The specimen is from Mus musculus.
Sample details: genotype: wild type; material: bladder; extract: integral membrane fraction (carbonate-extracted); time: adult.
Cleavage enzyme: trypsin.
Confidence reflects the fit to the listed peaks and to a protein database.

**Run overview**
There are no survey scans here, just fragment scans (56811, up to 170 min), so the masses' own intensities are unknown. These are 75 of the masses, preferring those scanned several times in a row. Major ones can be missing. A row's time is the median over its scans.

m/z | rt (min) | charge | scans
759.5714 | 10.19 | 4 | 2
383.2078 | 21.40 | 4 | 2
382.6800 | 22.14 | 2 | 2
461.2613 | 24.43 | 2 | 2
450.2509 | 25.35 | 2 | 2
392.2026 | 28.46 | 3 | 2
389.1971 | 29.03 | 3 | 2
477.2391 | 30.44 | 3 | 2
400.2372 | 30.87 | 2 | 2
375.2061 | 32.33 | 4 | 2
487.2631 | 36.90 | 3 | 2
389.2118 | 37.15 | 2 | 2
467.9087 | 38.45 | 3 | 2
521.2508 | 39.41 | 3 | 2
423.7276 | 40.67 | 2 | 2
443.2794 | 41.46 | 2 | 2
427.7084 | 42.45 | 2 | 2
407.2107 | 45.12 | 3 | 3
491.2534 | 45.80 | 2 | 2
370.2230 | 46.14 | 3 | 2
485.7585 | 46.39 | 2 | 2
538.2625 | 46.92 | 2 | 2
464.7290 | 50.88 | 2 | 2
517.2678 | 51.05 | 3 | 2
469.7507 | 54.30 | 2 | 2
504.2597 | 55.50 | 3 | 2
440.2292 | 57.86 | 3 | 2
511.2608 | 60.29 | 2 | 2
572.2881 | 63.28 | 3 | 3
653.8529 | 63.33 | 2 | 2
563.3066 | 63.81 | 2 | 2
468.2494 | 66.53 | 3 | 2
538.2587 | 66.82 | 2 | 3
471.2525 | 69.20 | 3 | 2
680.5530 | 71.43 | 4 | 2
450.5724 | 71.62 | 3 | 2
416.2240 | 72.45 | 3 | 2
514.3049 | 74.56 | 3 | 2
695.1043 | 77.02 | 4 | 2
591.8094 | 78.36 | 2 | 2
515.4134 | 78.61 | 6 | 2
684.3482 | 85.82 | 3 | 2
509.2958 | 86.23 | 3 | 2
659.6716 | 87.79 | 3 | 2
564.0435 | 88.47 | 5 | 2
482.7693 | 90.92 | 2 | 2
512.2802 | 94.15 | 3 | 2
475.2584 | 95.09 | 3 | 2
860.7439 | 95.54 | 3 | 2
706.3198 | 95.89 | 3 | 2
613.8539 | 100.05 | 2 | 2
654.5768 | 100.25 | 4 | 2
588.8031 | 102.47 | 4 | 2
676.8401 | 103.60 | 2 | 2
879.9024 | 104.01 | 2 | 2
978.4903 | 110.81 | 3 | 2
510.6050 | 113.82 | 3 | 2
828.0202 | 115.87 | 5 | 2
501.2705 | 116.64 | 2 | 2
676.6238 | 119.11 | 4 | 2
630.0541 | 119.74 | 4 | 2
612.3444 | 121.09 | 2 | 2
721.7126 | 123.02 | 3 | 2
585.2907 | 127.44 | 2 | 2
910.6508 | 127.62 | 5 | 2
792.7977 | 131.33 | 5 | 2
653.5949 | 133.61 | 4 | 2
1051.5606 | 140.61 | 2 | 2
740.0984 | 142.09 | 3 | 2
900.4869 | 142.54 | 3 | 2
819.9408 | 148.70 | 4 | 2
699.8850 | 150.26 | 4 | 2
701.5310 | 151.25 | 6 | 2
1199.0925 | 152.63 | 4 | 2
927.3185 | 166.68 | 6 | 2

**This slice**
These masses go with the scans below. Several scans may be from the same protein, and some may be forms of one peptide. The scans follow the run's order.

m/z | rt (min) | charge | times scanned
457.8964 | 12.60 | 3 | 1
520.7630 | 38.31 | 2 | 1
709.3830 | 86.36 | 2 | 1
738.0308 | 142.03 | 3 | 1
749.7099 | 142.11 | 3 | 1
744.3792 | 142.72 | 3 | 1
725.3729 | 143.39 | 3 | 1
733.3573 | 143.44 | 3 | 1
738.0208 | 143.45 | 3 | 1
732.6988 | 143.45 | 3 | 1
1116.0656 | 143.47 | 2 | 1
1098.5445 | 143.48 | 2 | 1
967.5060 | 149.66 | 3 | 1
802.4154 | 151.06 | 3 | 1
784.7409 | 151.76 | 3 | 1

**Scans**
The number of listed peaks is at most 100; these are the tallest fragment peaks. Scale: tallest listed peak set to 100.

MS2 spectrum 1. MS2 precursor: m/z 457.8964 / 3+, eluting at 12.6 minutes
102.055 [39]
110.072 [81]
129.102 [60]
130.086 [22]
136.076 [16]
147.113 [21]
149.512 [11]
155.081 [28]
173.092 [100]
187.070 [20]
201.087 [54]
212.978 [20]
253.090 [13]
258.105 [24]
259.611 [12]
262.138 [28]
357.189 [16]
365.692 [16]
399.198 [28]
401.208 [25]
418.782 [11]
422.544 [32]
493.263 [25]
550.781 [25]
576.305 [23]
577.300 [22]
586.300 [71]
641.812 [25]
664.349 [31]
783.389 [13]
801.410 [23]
Assignment: AEADALHHKHDK - almost certain, 99%
Protein: Reticulophagy regulator 2 (Retreg2, Q6NS82)
Peak assignments: 102.055 is immonium E | 110.072 is immonium H | 129.102 is y1-H2O | 130.086 is y1-NH3 | 147.113 is y1 | 173.092 is a2 | 187.070 is internal-AD | 201.087 is b2 | 253.090 is internal-HD | 258.105 is internal-ADA | 262.138 is y2 | 399.198 is y3 | 401.208 is y6++ | 493.263 is y8++ | 550.781 is y9++ | 577.300 is y10-H2O++ | 586.300 is y10++ | 641.812 is y11-H2O++ | 664.349 is y5 | 801.410 is y6

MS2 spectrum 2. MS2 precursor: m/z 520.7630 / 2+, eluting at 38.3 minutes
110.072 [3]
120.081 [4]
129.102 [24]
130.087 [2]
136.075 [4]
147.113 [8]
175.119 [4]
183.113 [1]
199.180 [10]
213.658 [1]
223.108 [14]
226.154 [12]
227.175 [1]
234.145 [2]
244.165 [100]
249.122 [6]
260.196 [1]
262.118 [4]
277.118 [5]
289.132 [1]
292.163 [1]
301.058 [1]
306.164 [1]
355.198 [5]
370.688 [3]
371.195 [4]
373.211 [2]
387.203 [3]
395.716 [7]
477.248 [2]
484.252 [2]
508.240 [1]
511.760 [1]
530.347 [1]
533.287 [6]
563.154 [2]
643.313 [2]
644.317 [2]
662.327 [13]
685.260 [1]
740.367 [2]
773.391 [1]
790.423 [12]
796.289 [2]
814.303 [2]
Assignment: SYKENIMR - almost certain, 99%
Protein: UDP-glucuronosyltransferase 1A6 (Ugt1a6, Q64435) (or a close relative)
Peak assignments: 136.075 is immonium Y | 175.119 is y1 | 223.108 is a2 | 289.132 is y2-NH3 | 387.203 is y6-NH3++ | 395.716 is y6++ | 477.248 is y7++ | 508.240 is b4 | 511.760 is p-H2O++ | 533.287 is y4 | 644.317 is y5-H2O | 662.327 is y5 | 773.391 is y6-NH3 | 790.423 is y6

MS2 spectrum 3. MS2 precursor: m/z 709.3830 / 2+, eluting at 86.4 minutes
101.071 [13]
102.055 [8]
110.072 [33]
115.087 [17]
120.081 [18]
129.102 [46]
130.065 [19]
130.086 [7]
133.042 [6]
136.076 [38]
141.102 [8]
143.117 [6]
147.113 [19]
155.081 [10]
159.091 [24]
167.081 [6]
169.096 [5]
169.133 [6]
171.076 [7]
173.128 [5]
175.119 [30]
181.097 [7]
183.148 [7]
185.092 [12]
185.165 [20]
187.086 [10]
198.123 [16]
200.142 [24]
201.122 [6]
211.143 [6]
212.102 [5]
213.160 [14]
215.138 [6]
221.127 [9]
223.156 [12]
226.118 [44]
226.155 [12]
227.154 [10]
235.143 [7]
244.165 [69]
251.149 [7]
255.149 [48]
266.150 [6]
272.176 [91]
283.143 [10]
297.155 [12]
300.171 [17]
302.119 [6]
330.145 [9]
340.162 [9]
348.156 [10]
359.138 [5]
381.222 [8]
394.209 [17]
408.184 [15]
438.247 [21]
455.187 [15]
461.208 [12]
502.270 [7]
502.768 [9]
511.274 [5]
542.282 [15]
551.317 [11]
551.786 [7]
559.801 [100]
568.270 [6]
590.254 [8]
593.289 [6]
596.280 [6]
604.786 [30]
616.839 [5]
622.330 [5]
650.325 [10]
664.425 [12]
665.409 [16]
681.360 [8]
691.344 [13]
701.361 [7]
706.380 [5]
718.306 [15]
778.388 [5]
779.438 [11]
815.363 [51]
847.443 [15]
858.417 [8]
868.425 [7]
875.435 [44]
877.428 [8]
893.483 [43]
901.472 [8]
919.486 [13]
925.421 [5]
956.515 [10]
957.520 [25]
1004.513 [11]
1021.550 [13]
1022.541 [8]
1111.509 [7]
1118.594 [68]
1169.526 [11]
Assignment: WLPQNDLLGHPK - highly likely, 95%
Protein: UDP-glucuronosyltransferase 1A6 (Ugt1a6, Q64435) (or a close relative)
Peak assignments: 101.071 is immonium Q | 110.072 is immonium H | 129.102 is y1-H2O | 130.086 is y1-NH3 | 147.113 is y1 | 159.091 is immonium W | 226.155 is y2-H2O | 244.165 is y2 | 272.176 is a2 | 300.171 is b2 | 340.162 is internal-PQN | 381.222 is y3 | 438.247 is y4 | 455.187 is internal-PQND | 502.270 is y9-H2O++ | 511.274 is y9++ | 559.801 is y10++ | 568.270 is internal-PQNDL | 681.360 is internal-PQNDLL | 779.438 is y7 | 893.483 is y8 | 1004.513 is y9-NH3 | 1021.550 is y9 | 1118.594 is y10

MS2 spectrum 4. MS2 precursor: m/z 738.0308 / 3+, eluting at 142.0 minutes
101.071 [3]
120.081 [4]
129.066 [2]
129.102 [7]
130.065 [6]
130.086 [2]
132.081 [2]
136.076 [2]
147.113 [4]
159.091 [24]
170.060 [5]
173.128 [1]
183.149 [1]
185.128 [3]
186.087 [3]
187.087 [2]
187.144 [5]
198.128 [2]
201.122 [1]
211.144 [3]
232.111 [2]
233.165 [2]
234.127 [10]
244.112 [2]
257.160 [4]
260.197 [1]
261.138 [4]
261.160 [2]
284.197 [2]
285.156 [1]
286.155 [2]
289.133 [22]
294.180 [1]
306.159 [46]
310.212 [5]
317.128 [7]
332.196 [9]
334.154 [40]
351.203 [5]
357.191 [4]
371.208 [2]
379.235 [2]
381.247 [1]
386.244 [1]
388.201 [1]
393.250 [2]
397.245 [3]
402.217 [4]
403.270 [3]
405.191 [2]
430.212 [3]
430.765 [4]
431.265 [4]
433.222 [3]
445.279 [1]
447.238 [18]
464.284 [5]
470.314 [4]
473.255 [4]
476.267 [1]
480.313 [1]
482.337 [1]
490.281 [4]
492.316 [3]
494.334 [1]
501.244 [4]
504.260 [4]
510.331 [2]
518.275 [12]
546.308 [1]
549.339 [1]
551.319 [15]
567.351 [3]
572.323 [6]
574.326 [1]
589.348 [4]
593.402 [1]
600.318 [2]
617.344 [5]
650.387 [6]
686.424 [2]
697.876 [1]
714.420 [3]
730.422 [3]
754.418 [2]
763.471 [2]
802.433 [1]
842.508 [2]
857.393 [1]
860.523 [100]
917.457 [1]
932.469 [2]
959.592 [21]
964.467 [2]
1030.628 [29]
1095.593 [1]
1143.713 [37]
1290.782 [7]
Assignment: GAGVTLNVLEM(ox)TADDLENALK + a sodium ion in place of a proton (+21.982 Da) (site open) - about even, 40%
Protein: UDP-glucuronosyltransferase 1A6 (Ugt1a6, Q64435) (or a close relative), if the peptide is right
Peak assignments: 101.071 is a2 | 129.066 is b2 | 129.102 is y1-H2O | 130.086 is y1-NH3 | 147.113 is y1 | 186.087 is b3 | 257.160 is a4 | 260.197 is y2 | 285.156 is b4 | 445.279 is y4 | 802.433 is y7 | 917.457 is y8 | 932.469 is y17-CH4SO++ | 964.467 is y17++

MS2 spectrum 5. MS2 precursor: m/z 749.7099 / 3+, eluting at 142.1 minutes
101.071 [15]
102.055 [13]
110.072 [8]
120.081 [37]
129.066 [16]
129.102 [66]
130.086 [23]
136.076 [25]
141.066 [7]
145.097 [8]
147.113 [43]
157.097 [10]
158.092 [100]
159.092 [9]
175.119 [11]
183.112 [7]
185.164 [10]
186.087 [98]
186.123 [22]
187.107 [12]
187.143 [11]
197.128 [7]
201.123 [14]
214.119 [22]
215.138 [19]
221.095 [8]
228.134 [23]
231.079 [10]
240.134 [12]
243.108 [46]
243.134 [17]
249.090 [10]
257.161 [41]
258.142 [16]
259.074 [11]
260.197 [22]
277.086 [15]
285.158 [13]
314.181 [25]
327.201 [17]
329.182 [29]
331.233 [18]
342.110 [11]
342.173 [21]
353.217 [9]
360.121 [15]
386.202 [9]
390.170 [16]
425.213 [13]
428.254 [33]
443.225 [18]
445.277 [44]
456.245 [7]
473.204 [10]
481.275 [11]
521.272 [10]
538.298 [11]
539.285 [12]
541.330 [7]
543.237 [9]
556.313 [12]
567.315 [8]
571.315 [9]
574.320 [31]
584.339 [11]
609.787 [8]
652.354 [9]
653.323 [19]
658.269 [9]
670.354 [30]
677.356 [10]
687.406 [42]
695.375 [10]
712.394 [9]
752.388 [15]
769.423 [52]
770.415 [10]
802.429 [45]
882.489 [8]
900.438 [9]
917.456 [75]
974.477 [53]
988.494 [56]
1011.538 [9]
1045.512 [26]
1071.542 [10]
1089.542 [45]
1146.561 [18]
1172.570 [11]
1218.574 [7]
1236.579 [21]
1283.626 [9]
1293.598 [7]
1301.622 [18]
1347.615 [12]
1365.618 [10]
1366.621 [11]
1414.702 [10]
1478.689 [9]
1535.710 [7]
Assignment: (cam)-GAGVTLNVLEM(ox)TADDLENALK - about even, 40%
Protein: UDP-glucuronosyltransferase 1A6 (Ugt1a6, Q64435) (or a close relative), if the peptide is right
Peak assignments: 101.071 is internal-AG-CO | 102.055 is immonium E | 129.066 is internal-AG | 129.102 is y1-H2O | 130.086 is y1-NH3 | 147.113 is y1 | 157.097 is internal-GV | 158.092 is a2 | 183.112 is internal-VT-H2O | 186.087 is b2 | 186.123 is internal-NV-CO | 187.143 is internal-TL-CO | 197.128 is internal-TL-H2O | 201.123 is internal-VT | 214.119 is internal-NV | 215.138 is internal-TL | 221.095 is internal-M(ox)T-CO | 228.134 is internal-LN | 231.079 is internal-M(ox)T-H2O | 243.108 is b3 | 243.134 is internal-LE | 249.090 is internal-M(ox)T | 259.074 is internal-EM(ox)-H2O | 260.197 is y2 | 277.086 is internal-EM(ox) | 314.181 is a4 | 327.201 is internal-LNV | 329.182 is internal-TLN | 331.233 is y3 | 342.173 is b4 | 390.170 is internal-LEM(ox) | 425.213 is b5-H2O | 428.254 is y4-NH3 | 443.225 is b5 | 445.277 is y4 | 456.245 is internal-NVLE | 538.298 is b6-H2O | 556.313 is b6 | 574.320 is y5 | 609.787 is y11-H2O++ | 653.323 is b7-NH3 | 670.354 is b7 | 687.406 is y6 | 752.388 is b8-NH3 | 769.423 is b8 | 802.429 is y7 | 900.438 is y8-NH3 | 917.456 is y8 | 988.494 is y9 | 1011.538 is b10 | 1071.542 is y10-H2O | 1089.542 is y10 | 1218.574 is y11-H2O | 1236.579 is y11 | 1301.622 is y12-CH4SO | 1347.615 is y12-H2O | 1365.618 is y12 | 1366.621 is y12 13C | 1414.702 is y13-CH4SO | 1478.689 is y13

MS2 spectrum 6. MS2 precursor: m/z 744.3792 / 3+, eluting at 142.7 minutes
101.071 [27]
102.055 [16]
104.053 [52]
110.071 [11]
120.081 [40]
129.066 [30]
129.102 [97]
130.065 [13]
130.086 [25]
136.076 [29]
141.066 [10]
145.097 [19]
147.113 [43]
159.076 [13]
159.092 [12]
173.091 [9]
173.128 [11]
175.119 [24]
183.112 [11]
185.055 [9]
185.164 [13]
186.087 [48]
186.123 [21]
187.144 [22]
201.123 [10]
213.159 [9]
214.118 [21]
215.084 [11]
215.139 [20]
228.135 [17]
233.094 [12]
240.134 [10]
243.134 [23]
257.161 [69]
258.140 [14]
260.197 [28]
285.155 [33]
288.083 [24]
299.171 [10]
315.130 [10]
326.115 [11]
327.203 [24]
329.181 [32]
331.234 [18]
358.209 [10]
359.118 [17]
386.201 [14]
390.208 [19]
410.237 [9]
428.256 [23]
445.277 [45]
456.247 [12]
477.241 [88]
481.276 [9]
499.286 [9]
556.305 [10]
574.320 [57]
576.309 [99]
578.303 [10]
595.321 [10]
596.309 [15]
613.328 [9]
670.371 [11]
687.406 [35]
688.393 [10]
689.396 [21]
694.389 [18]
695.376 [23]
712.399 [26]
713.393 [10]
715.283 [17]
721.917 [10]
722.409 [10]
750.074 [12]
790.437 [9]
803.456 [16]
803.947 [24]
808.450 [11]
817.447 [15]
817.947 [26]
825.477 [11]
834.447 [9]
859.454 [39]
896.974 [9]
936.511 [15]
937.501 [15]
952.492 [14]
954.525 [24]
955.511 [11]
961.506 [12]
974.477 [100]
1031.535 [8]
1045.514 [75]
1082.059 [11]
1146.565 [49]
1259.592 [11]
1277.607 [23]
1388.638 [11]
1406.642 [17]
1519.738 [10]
Assignment: GAGVTLNVLEMTADD(cam)LENALK - highly likely, 90%
Protein: UDP-glucuronosyltransferase 1A6 (Ugt1a6, Q64435) (or a close relative)
Peak assignments: 101.071 is a2 | 102.055 is immonium E | 104.053 is immonium M | 129.066 is b2 | 129.102 is y1-H2O | 130.086 is y1-NH3 | 145.097 is internal-TA-CO | 147.113 is y1 | 173.091 is internal-TA | 173.128 is internal-VT-CO | 183.112 is internal-VT-H2O | 185.164 is internal-VL-CO | 186.087 is b3 | 186.123 is internal-NV-CO | 187.144 is internal-TL-CO | 201.123 is internal-VT | 213.159 is internal-VL | 214.118 is internal-NV | 215.084 is internal-MT-H2O | 215.139 is internal-TL | 228.135 is internal-LN | 233.094 is internal-MT | 243.134 is internal-LE | 257.161 is a4 | 260.197 is y2 | 285.155 is b4 | 288.083 is internal-DD(cam) | 299.171 is internal-NAL | 315.130 is internal-ENA | 327.203 is internal-LNV | 329.181 is internal-TLN | 331.234 is y3 | 358.209 is a5 | 359.118 is internal-ADD(cam) | 386.201 is b5 | 445.277 is y4 | 456.247 is internal-NVLE | 481.276 is b6-H2O | 499.286 is b6 | 556.305 is y5-H2O | 574.320 is y5 | 595.321 is b7-H2O | 596.309 is b7-NH3 | 613.328 is b7 | 670.371 is y6-NH3 | 687.406 is y6 | 694.389 is b8-H2O | 695.376 is b8-NH3 | 712.399 is b8 | 808.450 is b9-NH3 | 825.477 is b9 | 859.454 is y7 | 936.511 is b10-H2O | 937.501 is b10-NH3 | 954.525 is b10 | 974.477 is y8 | 1045.514 is y9 | 1146.565 is y10 | 1259.592 is y11-H2O | 1277.607 is y11 | 1388.638 is y12-H2O | 1406.642 is y12 | 1519.738 is y13

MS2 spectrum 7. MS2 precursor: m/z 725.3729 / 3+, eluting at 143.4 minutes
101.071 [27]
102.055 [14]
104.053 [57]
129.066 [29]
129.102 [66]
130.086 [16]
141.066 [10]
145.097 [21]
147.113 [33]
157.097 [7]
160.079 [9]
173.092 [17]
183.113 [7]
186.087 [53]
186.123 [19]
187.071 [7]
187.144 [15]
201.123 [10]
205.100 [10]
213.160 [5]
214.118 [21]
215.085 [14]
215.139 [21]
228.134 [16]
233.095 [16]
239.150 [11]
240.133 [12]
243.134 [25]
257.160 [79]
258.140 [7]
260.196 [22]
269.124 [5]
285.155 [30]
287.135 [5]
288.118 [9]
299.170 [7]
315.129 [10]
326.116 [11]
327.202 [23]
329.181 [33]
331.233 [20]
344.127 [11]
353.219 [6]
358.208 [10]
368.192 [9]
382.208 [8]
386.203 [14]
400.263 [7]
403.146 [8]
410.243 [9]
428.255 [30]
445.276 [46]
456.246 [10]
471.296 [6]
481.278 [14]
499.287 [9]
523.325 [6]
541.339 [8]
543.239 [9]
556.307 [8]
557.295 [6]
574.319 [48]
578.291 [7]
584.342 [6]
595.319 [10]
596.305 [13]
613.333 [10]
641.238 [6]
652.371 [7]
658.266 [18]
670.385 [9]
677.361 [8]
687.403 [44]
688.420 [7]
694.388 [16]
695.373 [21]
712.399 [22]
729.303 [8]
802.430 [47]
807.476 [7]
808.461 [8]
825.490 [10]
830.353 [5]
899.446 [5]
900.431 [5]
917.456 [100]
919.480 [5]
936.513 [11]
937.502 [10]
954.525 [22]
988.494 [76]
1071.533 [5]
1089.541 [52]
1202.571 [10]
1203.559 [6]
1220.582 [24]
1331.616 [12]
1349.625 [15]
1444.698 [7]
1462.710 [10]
Relative to scan 6, the neutral mass is about 57.02 Da lighter. The peaks in common include that scan's b8, b10, y1, y2, y3, y4, y5 and y6. Shifted by that mass: that scan's y7 to 802.430, y8 to 917.456, y9 to 988.494, y10 to 1089.541, y11 to 1220.582.
Assignment: GAGVTLNVLEMTADDLENALK - almost certain, 99%
Protein: UDP-glucuronosyltransferase 1A6 (Ugt1a6, Q64435) (or a close relative)
Peak assignments: 101.071 is a2 | 102.055 is immonium E | 104.053 is immonium M | 129.066 is b2 | 129.102 is y1-H2O | 130.086 is y1-NH3 | 145.097 is internal-TA-CO | 147.113 is y1 | 157.097 is internal-GV | 173.092 is internal-TA | 183.113 is internal-VT-H2O | 186.087 is b3 | 186.123 is internal-NV-CO | 187.071 is internal-AD | 187.144 is internal-TL-CO | 201.123 is internal-VT | 205.100 is internal-MT-CO | 213.160 is internal-VL | 214.118 is internal-NV | 215.085 is internal-MT-H2O | 215.139 is internal-TL | 228.134 is internal-LN | 233.095 is internal-MT | 243.134 is internal-LE | 257.160 is a4 | 260.196 is y2 | 285.155 is b4 | 288.118 is internal-TAD | 299.170 is internal-NAL | 315.129 is internal-ENA | 327.202 is internal-LNV | 329.181 is internal-TLN | 331.233 is y3 | 358.208 is a5 | 368.192 is b5-H2O | 386.203 is b5 | 403.146 is internal-TADD | 445.276 is y4 | 456.246 is internal-NVLE | 471.296 is a6 | 481.278 is b6-H2O | 499.287 is b6 | 556.307 is y5-H2O | 557.295 is y5-NH3 | 574.319 is y5 | 595.319 is b7-H2O | 596.305 is b7-NH3 | 613.333 is b7 | 687.403 is y6 | 694.388 is b8-H2O | 695.373 is b8-NH3 | 712.399 is b8 | 802.430 is y7 | 807.476 is b9-H2O | 808.461 is b9-NH3 | 899.446 is y8-H2O | 900.431 is y8-NH3 | 917.456 is y8 | 936.513 is b10-H2O | 937.502 is b10-NH3 | 954.525 is b10 | 988.494 is y9 | 1071.533 is y10-H2O | 1089.541 is y10 | 1202.571 is y11-H2O | 1203.559 is y11-NH3 | 1220.582 is y11 | 1331.616 is y12-H2O | 1349.625 is y12 | 1444.698 is y13-H2O | 1462.710 is y13

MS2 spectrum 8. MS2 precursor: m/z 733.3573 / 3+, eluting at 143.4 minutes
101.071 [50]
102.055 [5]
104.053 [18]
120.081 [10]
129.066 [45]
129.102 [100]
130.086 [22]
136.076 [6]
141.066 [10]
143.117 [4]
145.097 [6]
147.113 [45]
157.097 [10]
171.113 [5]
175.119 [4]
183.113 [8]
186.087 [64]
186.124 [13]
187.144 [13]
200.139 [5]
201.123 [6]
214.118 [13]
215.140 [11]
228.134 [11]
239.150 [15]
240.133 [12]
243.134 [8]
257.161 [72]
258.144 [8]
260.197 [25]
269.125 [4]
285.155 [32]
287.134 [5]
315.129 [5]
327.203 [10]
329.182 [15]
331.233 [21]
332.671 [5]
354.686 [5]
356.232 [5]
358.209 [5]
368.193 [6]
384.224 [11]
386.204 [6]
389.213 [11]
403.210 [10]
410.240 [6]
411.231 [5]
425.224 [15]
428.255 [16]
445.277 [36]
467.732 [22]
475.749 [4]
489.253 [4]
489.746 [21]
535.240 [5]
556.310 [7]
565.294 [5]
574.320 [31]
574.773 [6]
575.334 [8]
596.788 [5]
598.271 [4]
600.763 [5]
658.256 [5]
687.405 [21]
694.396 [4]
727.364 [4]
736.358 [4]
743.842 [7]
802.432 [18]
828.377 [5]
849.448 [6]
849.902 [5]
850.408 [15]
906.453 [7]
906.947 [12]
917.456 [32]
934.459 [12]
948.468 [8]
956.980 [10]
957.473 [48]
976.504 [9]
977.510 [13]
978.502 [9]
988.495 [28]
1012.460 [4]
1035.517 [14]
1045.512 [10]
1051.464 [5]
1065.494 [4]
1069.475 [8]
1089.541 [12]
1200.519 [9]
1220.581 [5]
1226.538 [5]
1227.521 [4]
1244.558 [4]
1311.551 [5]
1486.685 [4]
Relative to scan 7, the neutral mass is about 23.95 Da heavier. The peaks in common include that scan's y4, y5, y6, y7, y8, y9, y10 and y11.
Assignment: GAGVTLNVLEMTADDLENALK and an aluminium ion in place of three protons (+23.958 Da), position not fixed by the fragments - highly likely, 90%
Protein: UDP-glucuronosyltransferase 1A6 (Ugt1a6, Q64435) (or a close relative)
Peak assignments: 101.071 is a2 | 102.055 is immonium E | 104.053 is immonium M | 129.066 is b2 | 129.102 is y1-H2O | 130.086 is y1-NH3 | 147.113 is y1 | 157.097 is internal-GV | 183.113 is internal-VT-H2O | 186.087 is b3 | 186.124 is internal-NV-CO | 187.144 is internal-TL-CO | 200.139 is internal-LN-CO | 201.123 is internal-VT | 214.118 is internal-NV | 215.140 is internal-TL | 228.134 is internal-LN | 240.133 is internal-GVT-H2O | 243.134 is internal-LE | 257.161 is a4 | 258.144 is internal-GVT | 260.197 is y2 | 285.155 is b4 | 315.129 is internal-ENA | 327.203 is internal-LNV | 329.182 is internal-TLN | 331.233 is y3 | 358.209 is a5 | 368.193 is b5-H2O | 386.204 is b5 | 428.255 is y4-NH3 | 445.277 is y4 | 556.310 is y5-H2O | 574.320 is y5 | 687.405 is y6 | 694.396 is b8-H2O | 743.842 is y13++ | 802.432 is y7 | 917.456 is y8 | 988.495 is y9 | 1089.541 is y10 | 1220.581 is y11

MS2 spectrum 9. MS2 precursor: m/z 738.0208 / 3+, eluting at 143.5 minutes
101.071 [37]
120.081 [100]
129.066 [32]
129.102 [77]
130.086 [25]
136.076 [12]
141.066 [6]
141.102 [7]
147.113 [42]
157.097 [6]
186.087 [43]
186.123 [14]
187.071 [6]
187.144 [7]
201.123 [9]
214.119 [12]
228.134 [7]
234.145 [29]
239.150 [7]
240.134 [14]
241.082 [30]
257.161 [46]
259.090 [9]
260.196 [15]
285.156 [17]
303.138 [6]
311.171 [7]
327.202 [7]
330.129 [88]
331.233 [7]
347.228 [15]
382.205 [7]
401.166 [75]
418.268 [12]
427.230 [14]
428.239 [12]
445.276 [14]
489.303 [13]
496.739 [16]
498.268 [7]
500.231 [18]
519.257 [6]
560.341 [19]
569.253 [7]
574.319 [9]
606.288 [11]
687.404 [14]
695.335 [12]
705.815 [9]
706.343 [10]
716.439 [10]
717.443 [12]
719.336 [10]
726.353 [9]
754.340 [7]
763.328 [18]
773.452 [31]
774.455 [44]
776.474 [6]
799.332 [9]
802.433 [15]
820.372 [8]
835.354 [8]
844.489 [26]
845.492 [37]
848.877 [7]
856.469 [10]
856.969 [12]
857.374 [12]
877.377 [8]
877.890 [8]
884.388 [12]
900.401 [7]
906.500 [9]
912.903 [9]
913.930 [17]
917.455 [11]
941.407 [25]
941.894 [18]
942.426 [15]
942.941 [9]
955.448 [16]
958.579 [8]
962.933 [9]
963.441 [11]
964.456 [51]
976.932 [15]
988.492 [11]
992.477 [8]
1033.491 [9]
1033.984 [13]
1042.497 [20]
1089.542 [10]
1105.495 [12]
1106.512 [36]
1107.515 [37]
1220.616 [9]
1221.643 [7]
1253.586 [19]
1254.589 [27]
Compared with scan 6, the neutral mass is about 19.08 Da lighter. The peaks in common include scan 6's b3, b4, y1, y2, y3, y4, y5 and y6.
Assignment: GAGVTLNVLEMTADDLENALK, carrying a calcium ion in place of two protons (+37.947 Da) at an undetermined site - highly likely, 90%
Protein: UDP-glucuronosyltransferase 1A6 (Ugt1a6, Q64435) (or a close relative)
Peak assignments: 101.071 is a2 | 129.066 is b2 | 129.102 is y1-H2O | 130.086 is y1-NH3 | 147.113 is y1 | 186.087 is b3 | 228.134 is internal-AGV | 257.161 is a4 | 260.196 is y2 | 285.156 is b4 | 327.202 is internal-LNV | 331.233 is y3 | 445.276 is y4 | 574.319 is y5 | 687.404 is y6 | 695.335 is y19+++ | 802.433 is y7 | 848.877 is y15-NH3++ | 913.930 is y16++ | 917.455 is y8 | 955.448 is y17-H2O++ | 964.456 is y17++ | 988.492 is y9 | 992.477 is b10 | 1033.491 is y19-H2O++ | 1033.984 is y19-NH3++ | 1042.497 is y19++ | 1089.542 is y10 | 1105.495 is b11-H2O

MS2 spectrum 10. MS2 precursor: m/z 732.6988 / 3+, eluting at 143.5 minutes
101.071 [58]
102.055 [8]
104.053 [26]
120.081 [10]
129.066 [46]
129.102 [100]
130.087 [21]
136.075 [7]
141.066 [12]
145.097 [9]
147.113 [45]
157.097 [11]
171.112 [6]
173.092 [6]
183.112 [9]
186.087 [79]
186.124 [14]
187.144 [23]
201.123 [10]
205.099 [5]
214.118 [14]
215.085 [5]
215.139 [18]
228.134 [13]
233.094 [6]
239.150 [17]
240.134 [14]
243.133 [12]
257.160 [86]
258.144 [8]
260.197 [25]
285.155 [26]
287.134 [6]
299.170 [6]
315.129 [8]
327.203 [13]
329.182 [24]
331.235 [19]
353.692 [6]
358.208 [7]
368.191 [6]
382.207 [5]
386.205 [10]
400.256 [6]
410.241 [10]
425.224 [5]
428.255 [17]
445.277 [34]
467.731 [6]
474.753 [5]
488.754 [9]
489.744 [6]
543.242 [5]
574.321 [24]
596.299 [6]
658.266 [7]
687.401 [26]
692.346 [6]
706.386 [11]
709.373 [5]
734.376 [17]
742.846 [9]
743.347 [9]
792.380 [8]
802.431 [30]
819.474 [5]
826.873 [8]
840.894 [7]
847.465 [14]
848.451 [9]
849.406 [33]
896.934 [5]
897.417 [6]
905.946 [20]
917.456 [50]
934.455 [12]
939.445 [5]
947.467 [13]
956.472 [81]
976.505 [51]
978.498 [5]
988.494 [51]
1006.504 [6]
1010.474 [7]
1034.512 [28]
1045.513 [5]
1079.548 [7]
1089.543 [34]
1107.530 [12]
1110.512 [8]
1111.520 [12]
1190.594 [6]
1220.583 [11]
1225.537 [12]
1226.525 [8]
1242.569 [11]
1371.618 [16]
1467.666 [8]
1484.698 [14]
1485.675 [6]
Relative to scan 7, the neutral mass is about 21.98 Da heavier. The peaks in common include scan 7's y4, y5, y6, y7, y8, y9, y10 and y11. Shifted by that mass: that scan's b10 to 976.505, y12 to 1371.618, y13 to 1484.698.
Assignment: GAGVTLNVLEMTADDLENALK plus a sodium ion in place of a proton (+21.982 Da), site not determined - highly likely, 90%
Protein: UDP-glucuronosyltransferase 1A6 (Ugt1a6, Q64435) (or a close relative)
Peak assignments: 101.071 is a2 | 102.055 is immonium E | 104.053 is immonium M | 129.066 is b2 | 129.102 is y1-H2O | 130.087 is y1-NH3 | 145.097 is internal-TA-CO | 147.113 is y1 | 157.097 is internal-GV | 173.092 is internal-TA | 183.112 is internal-VT-H2O | 186.087 is b3 | 186.124 is internal-NV-CO | 187.144 is internal-TL-CO | 201.123 is internal-VT | 205.099 is internal-MT-CO | 214.118 is internal-NV | 215.085 is internal-MT-H2O | 215.139 is internal-TL | 228.134 is internal-LN | 233.094 is internal-MT | 240.134 is internal-GVT-H2O | 243.133 is internal-LE | 257.160 is a4 | 258.144 is internal-GVT | 260.197 is y2 | 285.155 is b4 | 299.170 is internal-NAL | 315.129 is internal-ENA | 327.203 is internal-LNV | 329.182 is internal-TLN | 331.235 is y3 | 358.208 is a5 | 368.191 is b5-H2O | 386.205 is b5 | 428.255 is y4-NH3 | 445.277 is y4 | 574.321 is y5 | 596.299 is b7-NH3 | 687.401 is y6 | 742.846 is y13++ | 743.347 is y13++ 13C | 792.380 is y14++ | 802.431 is y7 | 840.894 is y15-NH3++ | 849.406 is y15++ | 896.934 is y16-H2O++ | 905.946 is y16++ | 917.456 is y8 | 947.467 is y17-H2O++ | 956.472 is y17++ | 976.505 is b10 | 988.494 is y9 | 1034.512 is y19++ | 1089.543 is y10 | 1190.594 is b12-H2O | 1220.583 is y11 | 1371.618 is y12 | 1467.666 is y13-NH3 | 1484.698 is y13

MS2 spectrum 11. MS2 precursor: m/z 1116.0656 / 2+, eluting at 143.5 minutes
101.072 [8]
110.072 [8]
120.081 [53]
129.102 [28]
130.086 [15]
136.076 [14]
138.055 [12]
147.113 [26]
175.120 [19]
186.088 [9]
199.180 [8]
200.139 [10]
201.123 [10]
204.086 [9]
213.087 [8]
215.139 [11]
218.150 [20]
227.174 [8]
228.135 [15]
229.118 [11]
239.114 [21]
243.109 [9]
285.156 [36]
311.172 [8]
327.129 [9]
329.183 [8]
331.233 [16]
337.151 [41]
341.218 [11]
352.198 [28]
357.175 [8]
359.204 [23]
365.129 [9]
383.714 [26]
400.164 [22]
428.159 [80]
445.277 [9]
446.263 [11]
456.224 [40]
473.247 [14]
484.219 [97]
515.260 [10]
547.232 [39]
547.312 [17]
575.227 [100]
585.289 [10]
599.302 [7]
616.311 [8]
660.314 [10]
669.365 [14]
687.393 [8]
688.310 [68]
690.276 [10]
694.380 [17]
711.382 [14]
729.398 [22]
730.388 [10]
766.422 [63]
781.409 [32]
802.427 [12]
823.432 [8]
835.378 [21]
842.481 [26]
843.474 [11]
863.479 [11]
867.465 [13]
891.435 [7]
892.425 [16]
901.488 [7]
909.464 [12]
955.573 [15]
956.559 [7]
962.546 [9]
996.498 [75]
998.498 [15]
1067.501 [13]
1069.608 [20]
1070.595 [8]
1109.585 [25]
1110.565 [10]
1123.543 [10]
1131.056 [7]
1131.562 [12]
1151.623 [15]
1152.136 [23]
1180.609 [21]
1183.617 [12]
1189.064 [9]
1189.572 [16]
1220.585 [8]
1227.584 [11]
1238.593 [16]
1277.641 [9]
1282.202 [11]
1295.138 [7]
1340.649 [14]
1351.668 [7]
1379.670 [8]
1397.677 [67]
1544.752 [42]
Assignment: GAGVTLNVLE(cam)MTADDLENALK - less likely, 20% / (cam)-GAGVTLNVLEMTADDLENALK - less likely, 10% / GAGVTLNVLEM(cam)TADDLENALK - less likely, 5%
Protein: UDP-glucuronosyltransferase 1A6 (Ugt1a6, Q64435) (or a close relative), if the peptide is right
Peak assignments (top candidate): 101.072 is a2 | 129.102 is y1-H2O | 130.086 is y1-NH3 | 147.113 is y1 | 186.088 is b3 | 285.156 is b4 | 331.233 is y3 | 445.277 is y4 | 687.393 is y6 | 694.380 is b8-H2O | 802.427 is y7 | 1220.585 is y11

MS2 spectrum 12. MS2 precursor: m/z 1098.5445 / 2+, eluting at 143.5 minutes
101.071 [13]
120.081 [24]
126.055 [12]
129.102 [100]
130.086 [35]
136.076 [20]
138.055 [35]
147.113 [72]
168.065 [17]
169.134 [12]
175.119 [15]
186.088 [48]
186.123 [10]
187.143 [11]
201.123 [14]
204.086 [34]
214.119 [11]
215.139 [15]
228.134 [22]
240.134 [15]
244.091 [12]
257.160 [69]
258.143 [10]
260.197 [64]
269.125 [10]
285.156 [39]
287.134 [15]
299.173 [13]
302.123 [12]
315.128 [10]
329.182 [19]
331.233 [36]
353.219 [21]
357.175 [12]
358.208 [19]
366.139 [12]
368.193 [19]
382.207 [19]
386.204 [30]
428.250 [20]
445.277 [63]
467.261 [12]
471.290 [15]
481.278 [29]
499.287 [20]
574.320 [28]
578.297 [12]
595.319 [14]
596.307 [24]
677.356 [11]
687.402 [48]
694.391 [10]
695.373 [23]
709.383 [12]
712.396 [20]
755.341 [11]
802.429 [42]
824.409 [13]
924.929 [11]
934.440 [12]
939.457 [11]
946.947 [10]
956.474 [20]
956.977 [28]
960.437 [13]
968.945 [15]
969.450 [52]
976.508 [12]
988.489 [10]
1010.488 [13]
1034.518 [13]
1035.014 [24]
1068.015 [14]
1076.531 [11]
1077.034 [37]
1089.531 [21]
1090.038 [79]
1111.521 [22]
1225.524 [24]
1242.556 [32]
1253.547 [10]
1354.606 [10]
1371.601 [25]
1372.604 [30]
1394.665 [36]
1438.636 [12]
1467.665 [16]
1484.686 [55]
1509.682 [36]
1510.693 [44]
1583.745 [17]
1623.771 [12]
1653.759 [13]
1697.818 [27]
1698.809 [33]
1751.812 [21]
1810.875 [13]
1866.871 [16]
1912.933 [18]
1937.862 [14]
Same neutral mass and time as scan 10, whose y6, y7, y9, y10, y12, y13, y17++ and y19++ are here too. So this is probably the same peptide, though this scan can't settle it alone.
Assignment: not identified

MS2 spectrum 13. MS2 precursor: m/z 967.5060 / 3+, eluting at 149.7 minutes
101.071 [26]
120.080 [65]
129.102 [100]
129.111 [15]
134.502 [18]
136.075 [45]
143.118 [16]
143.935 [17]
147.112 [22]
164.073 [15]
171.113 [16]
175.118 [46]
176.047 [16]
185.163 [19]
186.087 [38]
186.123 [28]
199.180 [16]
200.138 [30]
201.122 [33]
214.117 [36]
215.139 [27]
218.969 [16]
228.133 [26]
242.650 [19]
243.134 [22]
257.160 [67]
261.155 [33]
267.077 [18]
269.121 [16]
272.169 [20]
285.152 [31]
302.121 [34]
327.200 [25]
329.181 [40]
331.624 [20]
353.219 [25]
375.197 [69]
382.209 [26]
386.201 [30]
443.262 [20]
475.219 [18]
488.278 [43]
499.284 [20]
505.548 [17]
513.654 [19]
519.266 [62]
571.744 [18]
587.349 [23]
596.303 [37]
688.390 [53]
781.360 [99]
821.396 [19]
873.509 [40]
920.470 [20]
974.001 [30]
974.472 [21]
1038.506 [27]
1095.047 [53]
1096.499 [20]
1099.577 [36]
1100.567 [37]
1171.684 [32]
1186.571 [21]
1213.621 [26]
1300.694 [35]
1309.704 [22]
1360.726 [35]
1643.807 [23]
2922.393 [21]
Against scan 6, the neutral mass is about 669.38 Da heavier. Shared peaks include that scan's b3, b4, b5, b6 and y1.
Assignment: GAGVTLNVLEMTADDLENALK(cam)TVINNK - highly likely, 90%
Protein: UDP-glucuronosyltransferase 1A6 (Ugt1a6, Q64435) (or a close relative)
Peak assignments: 101.071 is a2 | 129.102 is y1-H2O | 147.112 is y1 | 186.087 is b3 | 228.133 is internal-AGV | 257.160 is a4 | 261.155 is y2 | 285.152 is b4 | 327.200 is internal-LNV | 329.181 is internal-TLN | 375.197 is y3 | 386.201 is b5 | 475.219 is internal-LEMT | 488.278 is y4 | 499.284 is b6 | 587.349 is y5 | 596.303 is b7-NH3 | 688.390 is y6 | 873.509 is y7 | 974.001 is y17++ | 1038.506 is y18++ | 1095.047 is y19++ | 1171.684 is y10 | 1300.694 is y11

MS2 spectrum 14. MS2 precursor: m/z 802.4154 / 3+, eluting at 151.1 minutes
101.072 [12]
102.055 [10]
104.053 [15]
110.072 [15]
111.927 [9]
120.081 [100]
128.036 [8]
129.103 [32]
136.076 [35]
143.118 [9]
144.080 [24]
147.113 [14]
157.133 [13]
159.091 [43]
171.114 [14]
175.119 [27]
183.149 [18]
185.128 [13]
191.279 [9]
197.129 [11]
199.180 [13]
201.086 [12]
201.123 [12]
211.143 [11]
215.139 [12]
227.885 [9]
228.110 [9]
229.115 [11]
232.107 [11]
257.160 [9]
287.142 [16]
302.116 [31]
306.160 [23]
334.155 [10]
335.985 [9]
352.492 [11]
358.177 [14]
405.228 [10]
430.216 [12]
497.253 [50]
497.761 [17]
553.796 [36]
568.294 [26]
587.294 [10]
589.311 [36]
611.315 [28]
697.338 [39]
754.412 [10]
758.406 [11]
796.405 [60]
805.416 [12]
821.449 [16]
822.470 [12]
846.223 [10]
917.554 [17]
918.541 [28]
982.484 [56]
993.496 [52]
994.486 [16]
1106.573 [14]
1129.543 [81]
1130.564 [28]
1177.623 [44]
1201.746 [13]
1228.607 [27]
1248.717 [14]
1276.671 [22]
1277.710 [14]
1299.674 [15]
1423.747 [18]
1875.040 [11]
Assignment: DRPIEPLD(cam)LAVFWVEYVMR - highly likely, 90%
Protein: UDP-glucuronosyltransferase 1A6 (Ugt1a6, Q64435) (or a close relative)
Peak assignments: 102.055 is immonium E | 104.053 is immonium M | 120.081 is immonium F | 136.076 is immonium Y | 143.118 is internal-AV-CO | 157.133 is internal-LA-CO | 159.091 is immonium W | 171.114 is internal-AV | 175.119 is y1 | 183.149 is internal-PI-CO | 185.128 is internal-LA | 211.143 is internal-PI | 306.160 is y2 | 334.155 is internal-FW | 405.228 is y3 | 497.253 is b8++ | 553.796 is b9++ | 568.294 is y4 | 589.311 is b10++ | 611.315 is b5 | 697.338 is y5 | 796.405 is y6 | 805.416 is b13++ | 821.449 is b7 | 982.484 is y7 | 993.496 is b8 | 1106.573 is b9 | 1129.543 is y8 | 1177.623 is b10 | 1228.607 is y9 | 1276.671 is b11 | 1299.674 is y10 | 1423.747 is b12

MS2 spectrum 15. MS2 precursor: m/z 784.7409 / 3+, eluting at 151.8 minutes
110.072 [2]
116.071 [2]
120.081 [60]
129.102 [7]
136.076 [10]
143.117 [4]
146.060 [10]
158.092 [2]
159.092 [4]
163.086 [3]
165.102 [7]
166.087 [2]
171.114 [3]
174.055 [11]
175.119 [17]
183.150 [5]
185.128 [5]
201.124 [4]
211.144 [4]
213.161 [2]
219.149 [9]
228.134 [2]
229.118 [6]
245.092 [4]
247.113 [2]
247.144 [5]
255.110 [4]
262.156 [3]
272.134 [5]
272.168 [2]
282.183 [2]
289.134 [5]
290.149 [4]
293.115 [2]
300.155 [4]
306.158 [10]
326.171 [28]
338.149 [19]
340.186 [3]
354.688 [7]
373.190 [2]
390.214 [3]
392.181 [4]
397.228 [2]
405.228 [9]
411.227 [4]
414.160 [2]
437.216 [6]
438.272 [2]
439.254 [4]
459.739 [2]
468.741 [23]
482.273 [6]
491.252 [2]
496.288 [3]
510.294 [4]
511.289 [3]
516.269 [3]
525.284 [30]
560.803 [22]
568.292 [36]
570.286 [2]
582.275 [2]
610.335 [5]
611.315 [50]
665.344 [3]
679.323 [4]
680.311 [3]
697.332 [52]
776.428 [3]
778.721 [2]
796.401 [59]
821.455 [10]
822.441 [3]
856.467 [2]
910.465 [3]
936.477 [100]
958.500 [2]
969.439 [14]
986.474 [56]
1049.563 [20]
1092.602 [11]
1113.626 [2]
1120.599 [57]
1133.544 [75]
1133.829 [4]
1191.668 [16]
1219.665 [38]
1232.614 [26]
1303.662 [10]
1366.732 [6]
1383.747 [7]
Relative to scan 14, this peptide measures about 53.02 Da lighter. The peaks in common include that scan's b5, b7, y1, y2, y3, y4, y5 and y6.
Assignment: DRPIEPLDLAVFW(kyn)VEYVMR - highly likely, 90%
Protein: UDP-glucuronosyltransferase 1A6 (Ugt1a6, Q64435) (or a close relative)
Peak assignments: 120.081 is immonium F | 136.076 is immonium Y | 143.117 is internal-AV-CO | 158.092 is y1-NH3 | 159.092 is immonium W | 171.114 is internal-AV | 175.119 is y1 | 183.150 is internal-PI-CO | 185.128 is internal-LA | 201.124 is internal-LD-CO | 211.144 is internal-PI | 219.149 is internal-VF-CO | 229.118 is internal-LD | 247.144 is internal-VF | 255.110 is b2-NH3 | 262.156 is internal-W(kyn)V-CO | 272.134 is b2 | 289.134 is y2-NH3 | 290.149 is internal-W(kyn)V | 293.115 is internal-EY | 300.155 is internal-DLA | 306.158 is y2 | 326.171 is internal-PLD | 338.149 is internal-FW(kyn) | 340.186 is internal-PIE | 354.688 is b6++ | 392.181 is internal-VEY | 405.228 is y3 | 411.227 is b7++ | 437.216 is internal-VFW(kyn) | 439.254 is internal-PLDL | 459.739 is b8-H2O++ | 468.741 is b8++ | 482.273 is b4 | 491.252 is internal-VEYV | 496.288 is internal-RPIE | 510.294 is internal-PLDLA | 525.284 is b9++ | 560.803 is b10++ | 568.292 is y4 | 610.335 is b11++ | 611.315 is b5 | 679.323 is y5-H2O | 680.311 is y5-NH3 | 697.332 is y5 | 796.401 is y6 | 821.455 is b7 | 936.477 is b8 | 969.439 is y7-NH3 | 986.474 is y7 | 1049.563 is b9 | 1092.602 is a10 | 1120.599 is b10 | 1133.544 is y8 | 1191.668 is a11 | 1219.665 is b11 | 1232.614 is y9 | 1303.662 is y10 | 1366.732 is b12

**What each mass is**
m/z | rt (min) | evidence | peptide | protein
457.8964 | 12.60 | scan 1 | AEADALHHKHDK | Retreg2
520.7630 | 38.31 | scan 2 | SYKENIMR | Ugt1a6 (or a close relative)
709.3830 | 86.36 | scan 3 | WLPQNDLLGHPK | Ugt1a6 (or a close relative)
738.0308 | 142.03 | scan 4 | GAGVTLNVLEM(ox)TADDLENALK, carrying a sodium ion in place of a proton (+21.982 Da) at an undetermined site (only a guess) | Ugt1a6 (or a close relative), if the peptide is right
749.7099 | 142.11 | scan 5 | (cam)-GAGVTLNVLEM(ox)TADDLENALK (only a guess) | Ugt1a6 (or a close relative), if the peptide is right
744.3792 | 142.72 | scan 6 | GAGVTLNVLEMTADD(cam)LENALK | Ugt1a6 (or a close relative)
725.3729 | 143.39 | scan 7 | GAGVTLNVLEMTADDLENALK | Ugt1a6 (or a close relative)
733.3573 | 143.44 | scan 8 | GAGVTLNVLEMTADDLENALK, carrying an aluminium ion in place of three protons (+23.958 Da) at an undetermined site | Ugt1a6 (or a close relative)
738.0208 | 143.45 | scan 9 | GAGVTLNVLEMTADDLENALK plus a calcium ion in place of two protons (+37.947 Da), site not determined | Ugt1a6 (or a close relative)
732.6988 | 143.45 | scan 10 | GAGVTLNVLEMTADDLENALK with a sodium ion in place of a proton (+21.982 Da) (unlocalised) | Ugt1a6 (or a close relative)
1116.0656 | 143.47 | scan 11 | GAGVTLNVLE(cam)MTADDLENALK (only a guess) | Ugt1a6 (or a close relative), if the peptide is right
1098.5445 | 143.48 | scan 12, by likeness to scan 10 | GAGVTLNVLEMTADDLENALK and a sodium ion in place of a proton (+21.982 Da), position not fixed by the fragments | Ugt1a6 (or a close relative)
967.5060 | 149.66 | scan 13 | GAGVTLNVLEMTADDLENALK(cam)TVINNK | Ugt1a6 (or a close relative)
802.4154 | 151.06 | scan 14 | DRPIEPLD(cam)LAVFWVEYVMR | Ugt1a6 (or a close relative)
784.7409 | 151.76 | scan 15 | DRPIEPLDLAVFW(kyn)VEYVMR | Ugt1a6 (or a close relative)

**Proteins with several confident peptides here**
- Scans 2, 3, 6, 7, 8, 9, 10, 13, 14 and 15: 5 peptides of UDP-glucuronosyltransferase 1A6 (Ugt1a6, Q64435). These scans cover residues 352-363, 406-440 and 447-465 of its 531 residues. Each could also come from a close relative. Scans 4, 5 and 11 may belong here too.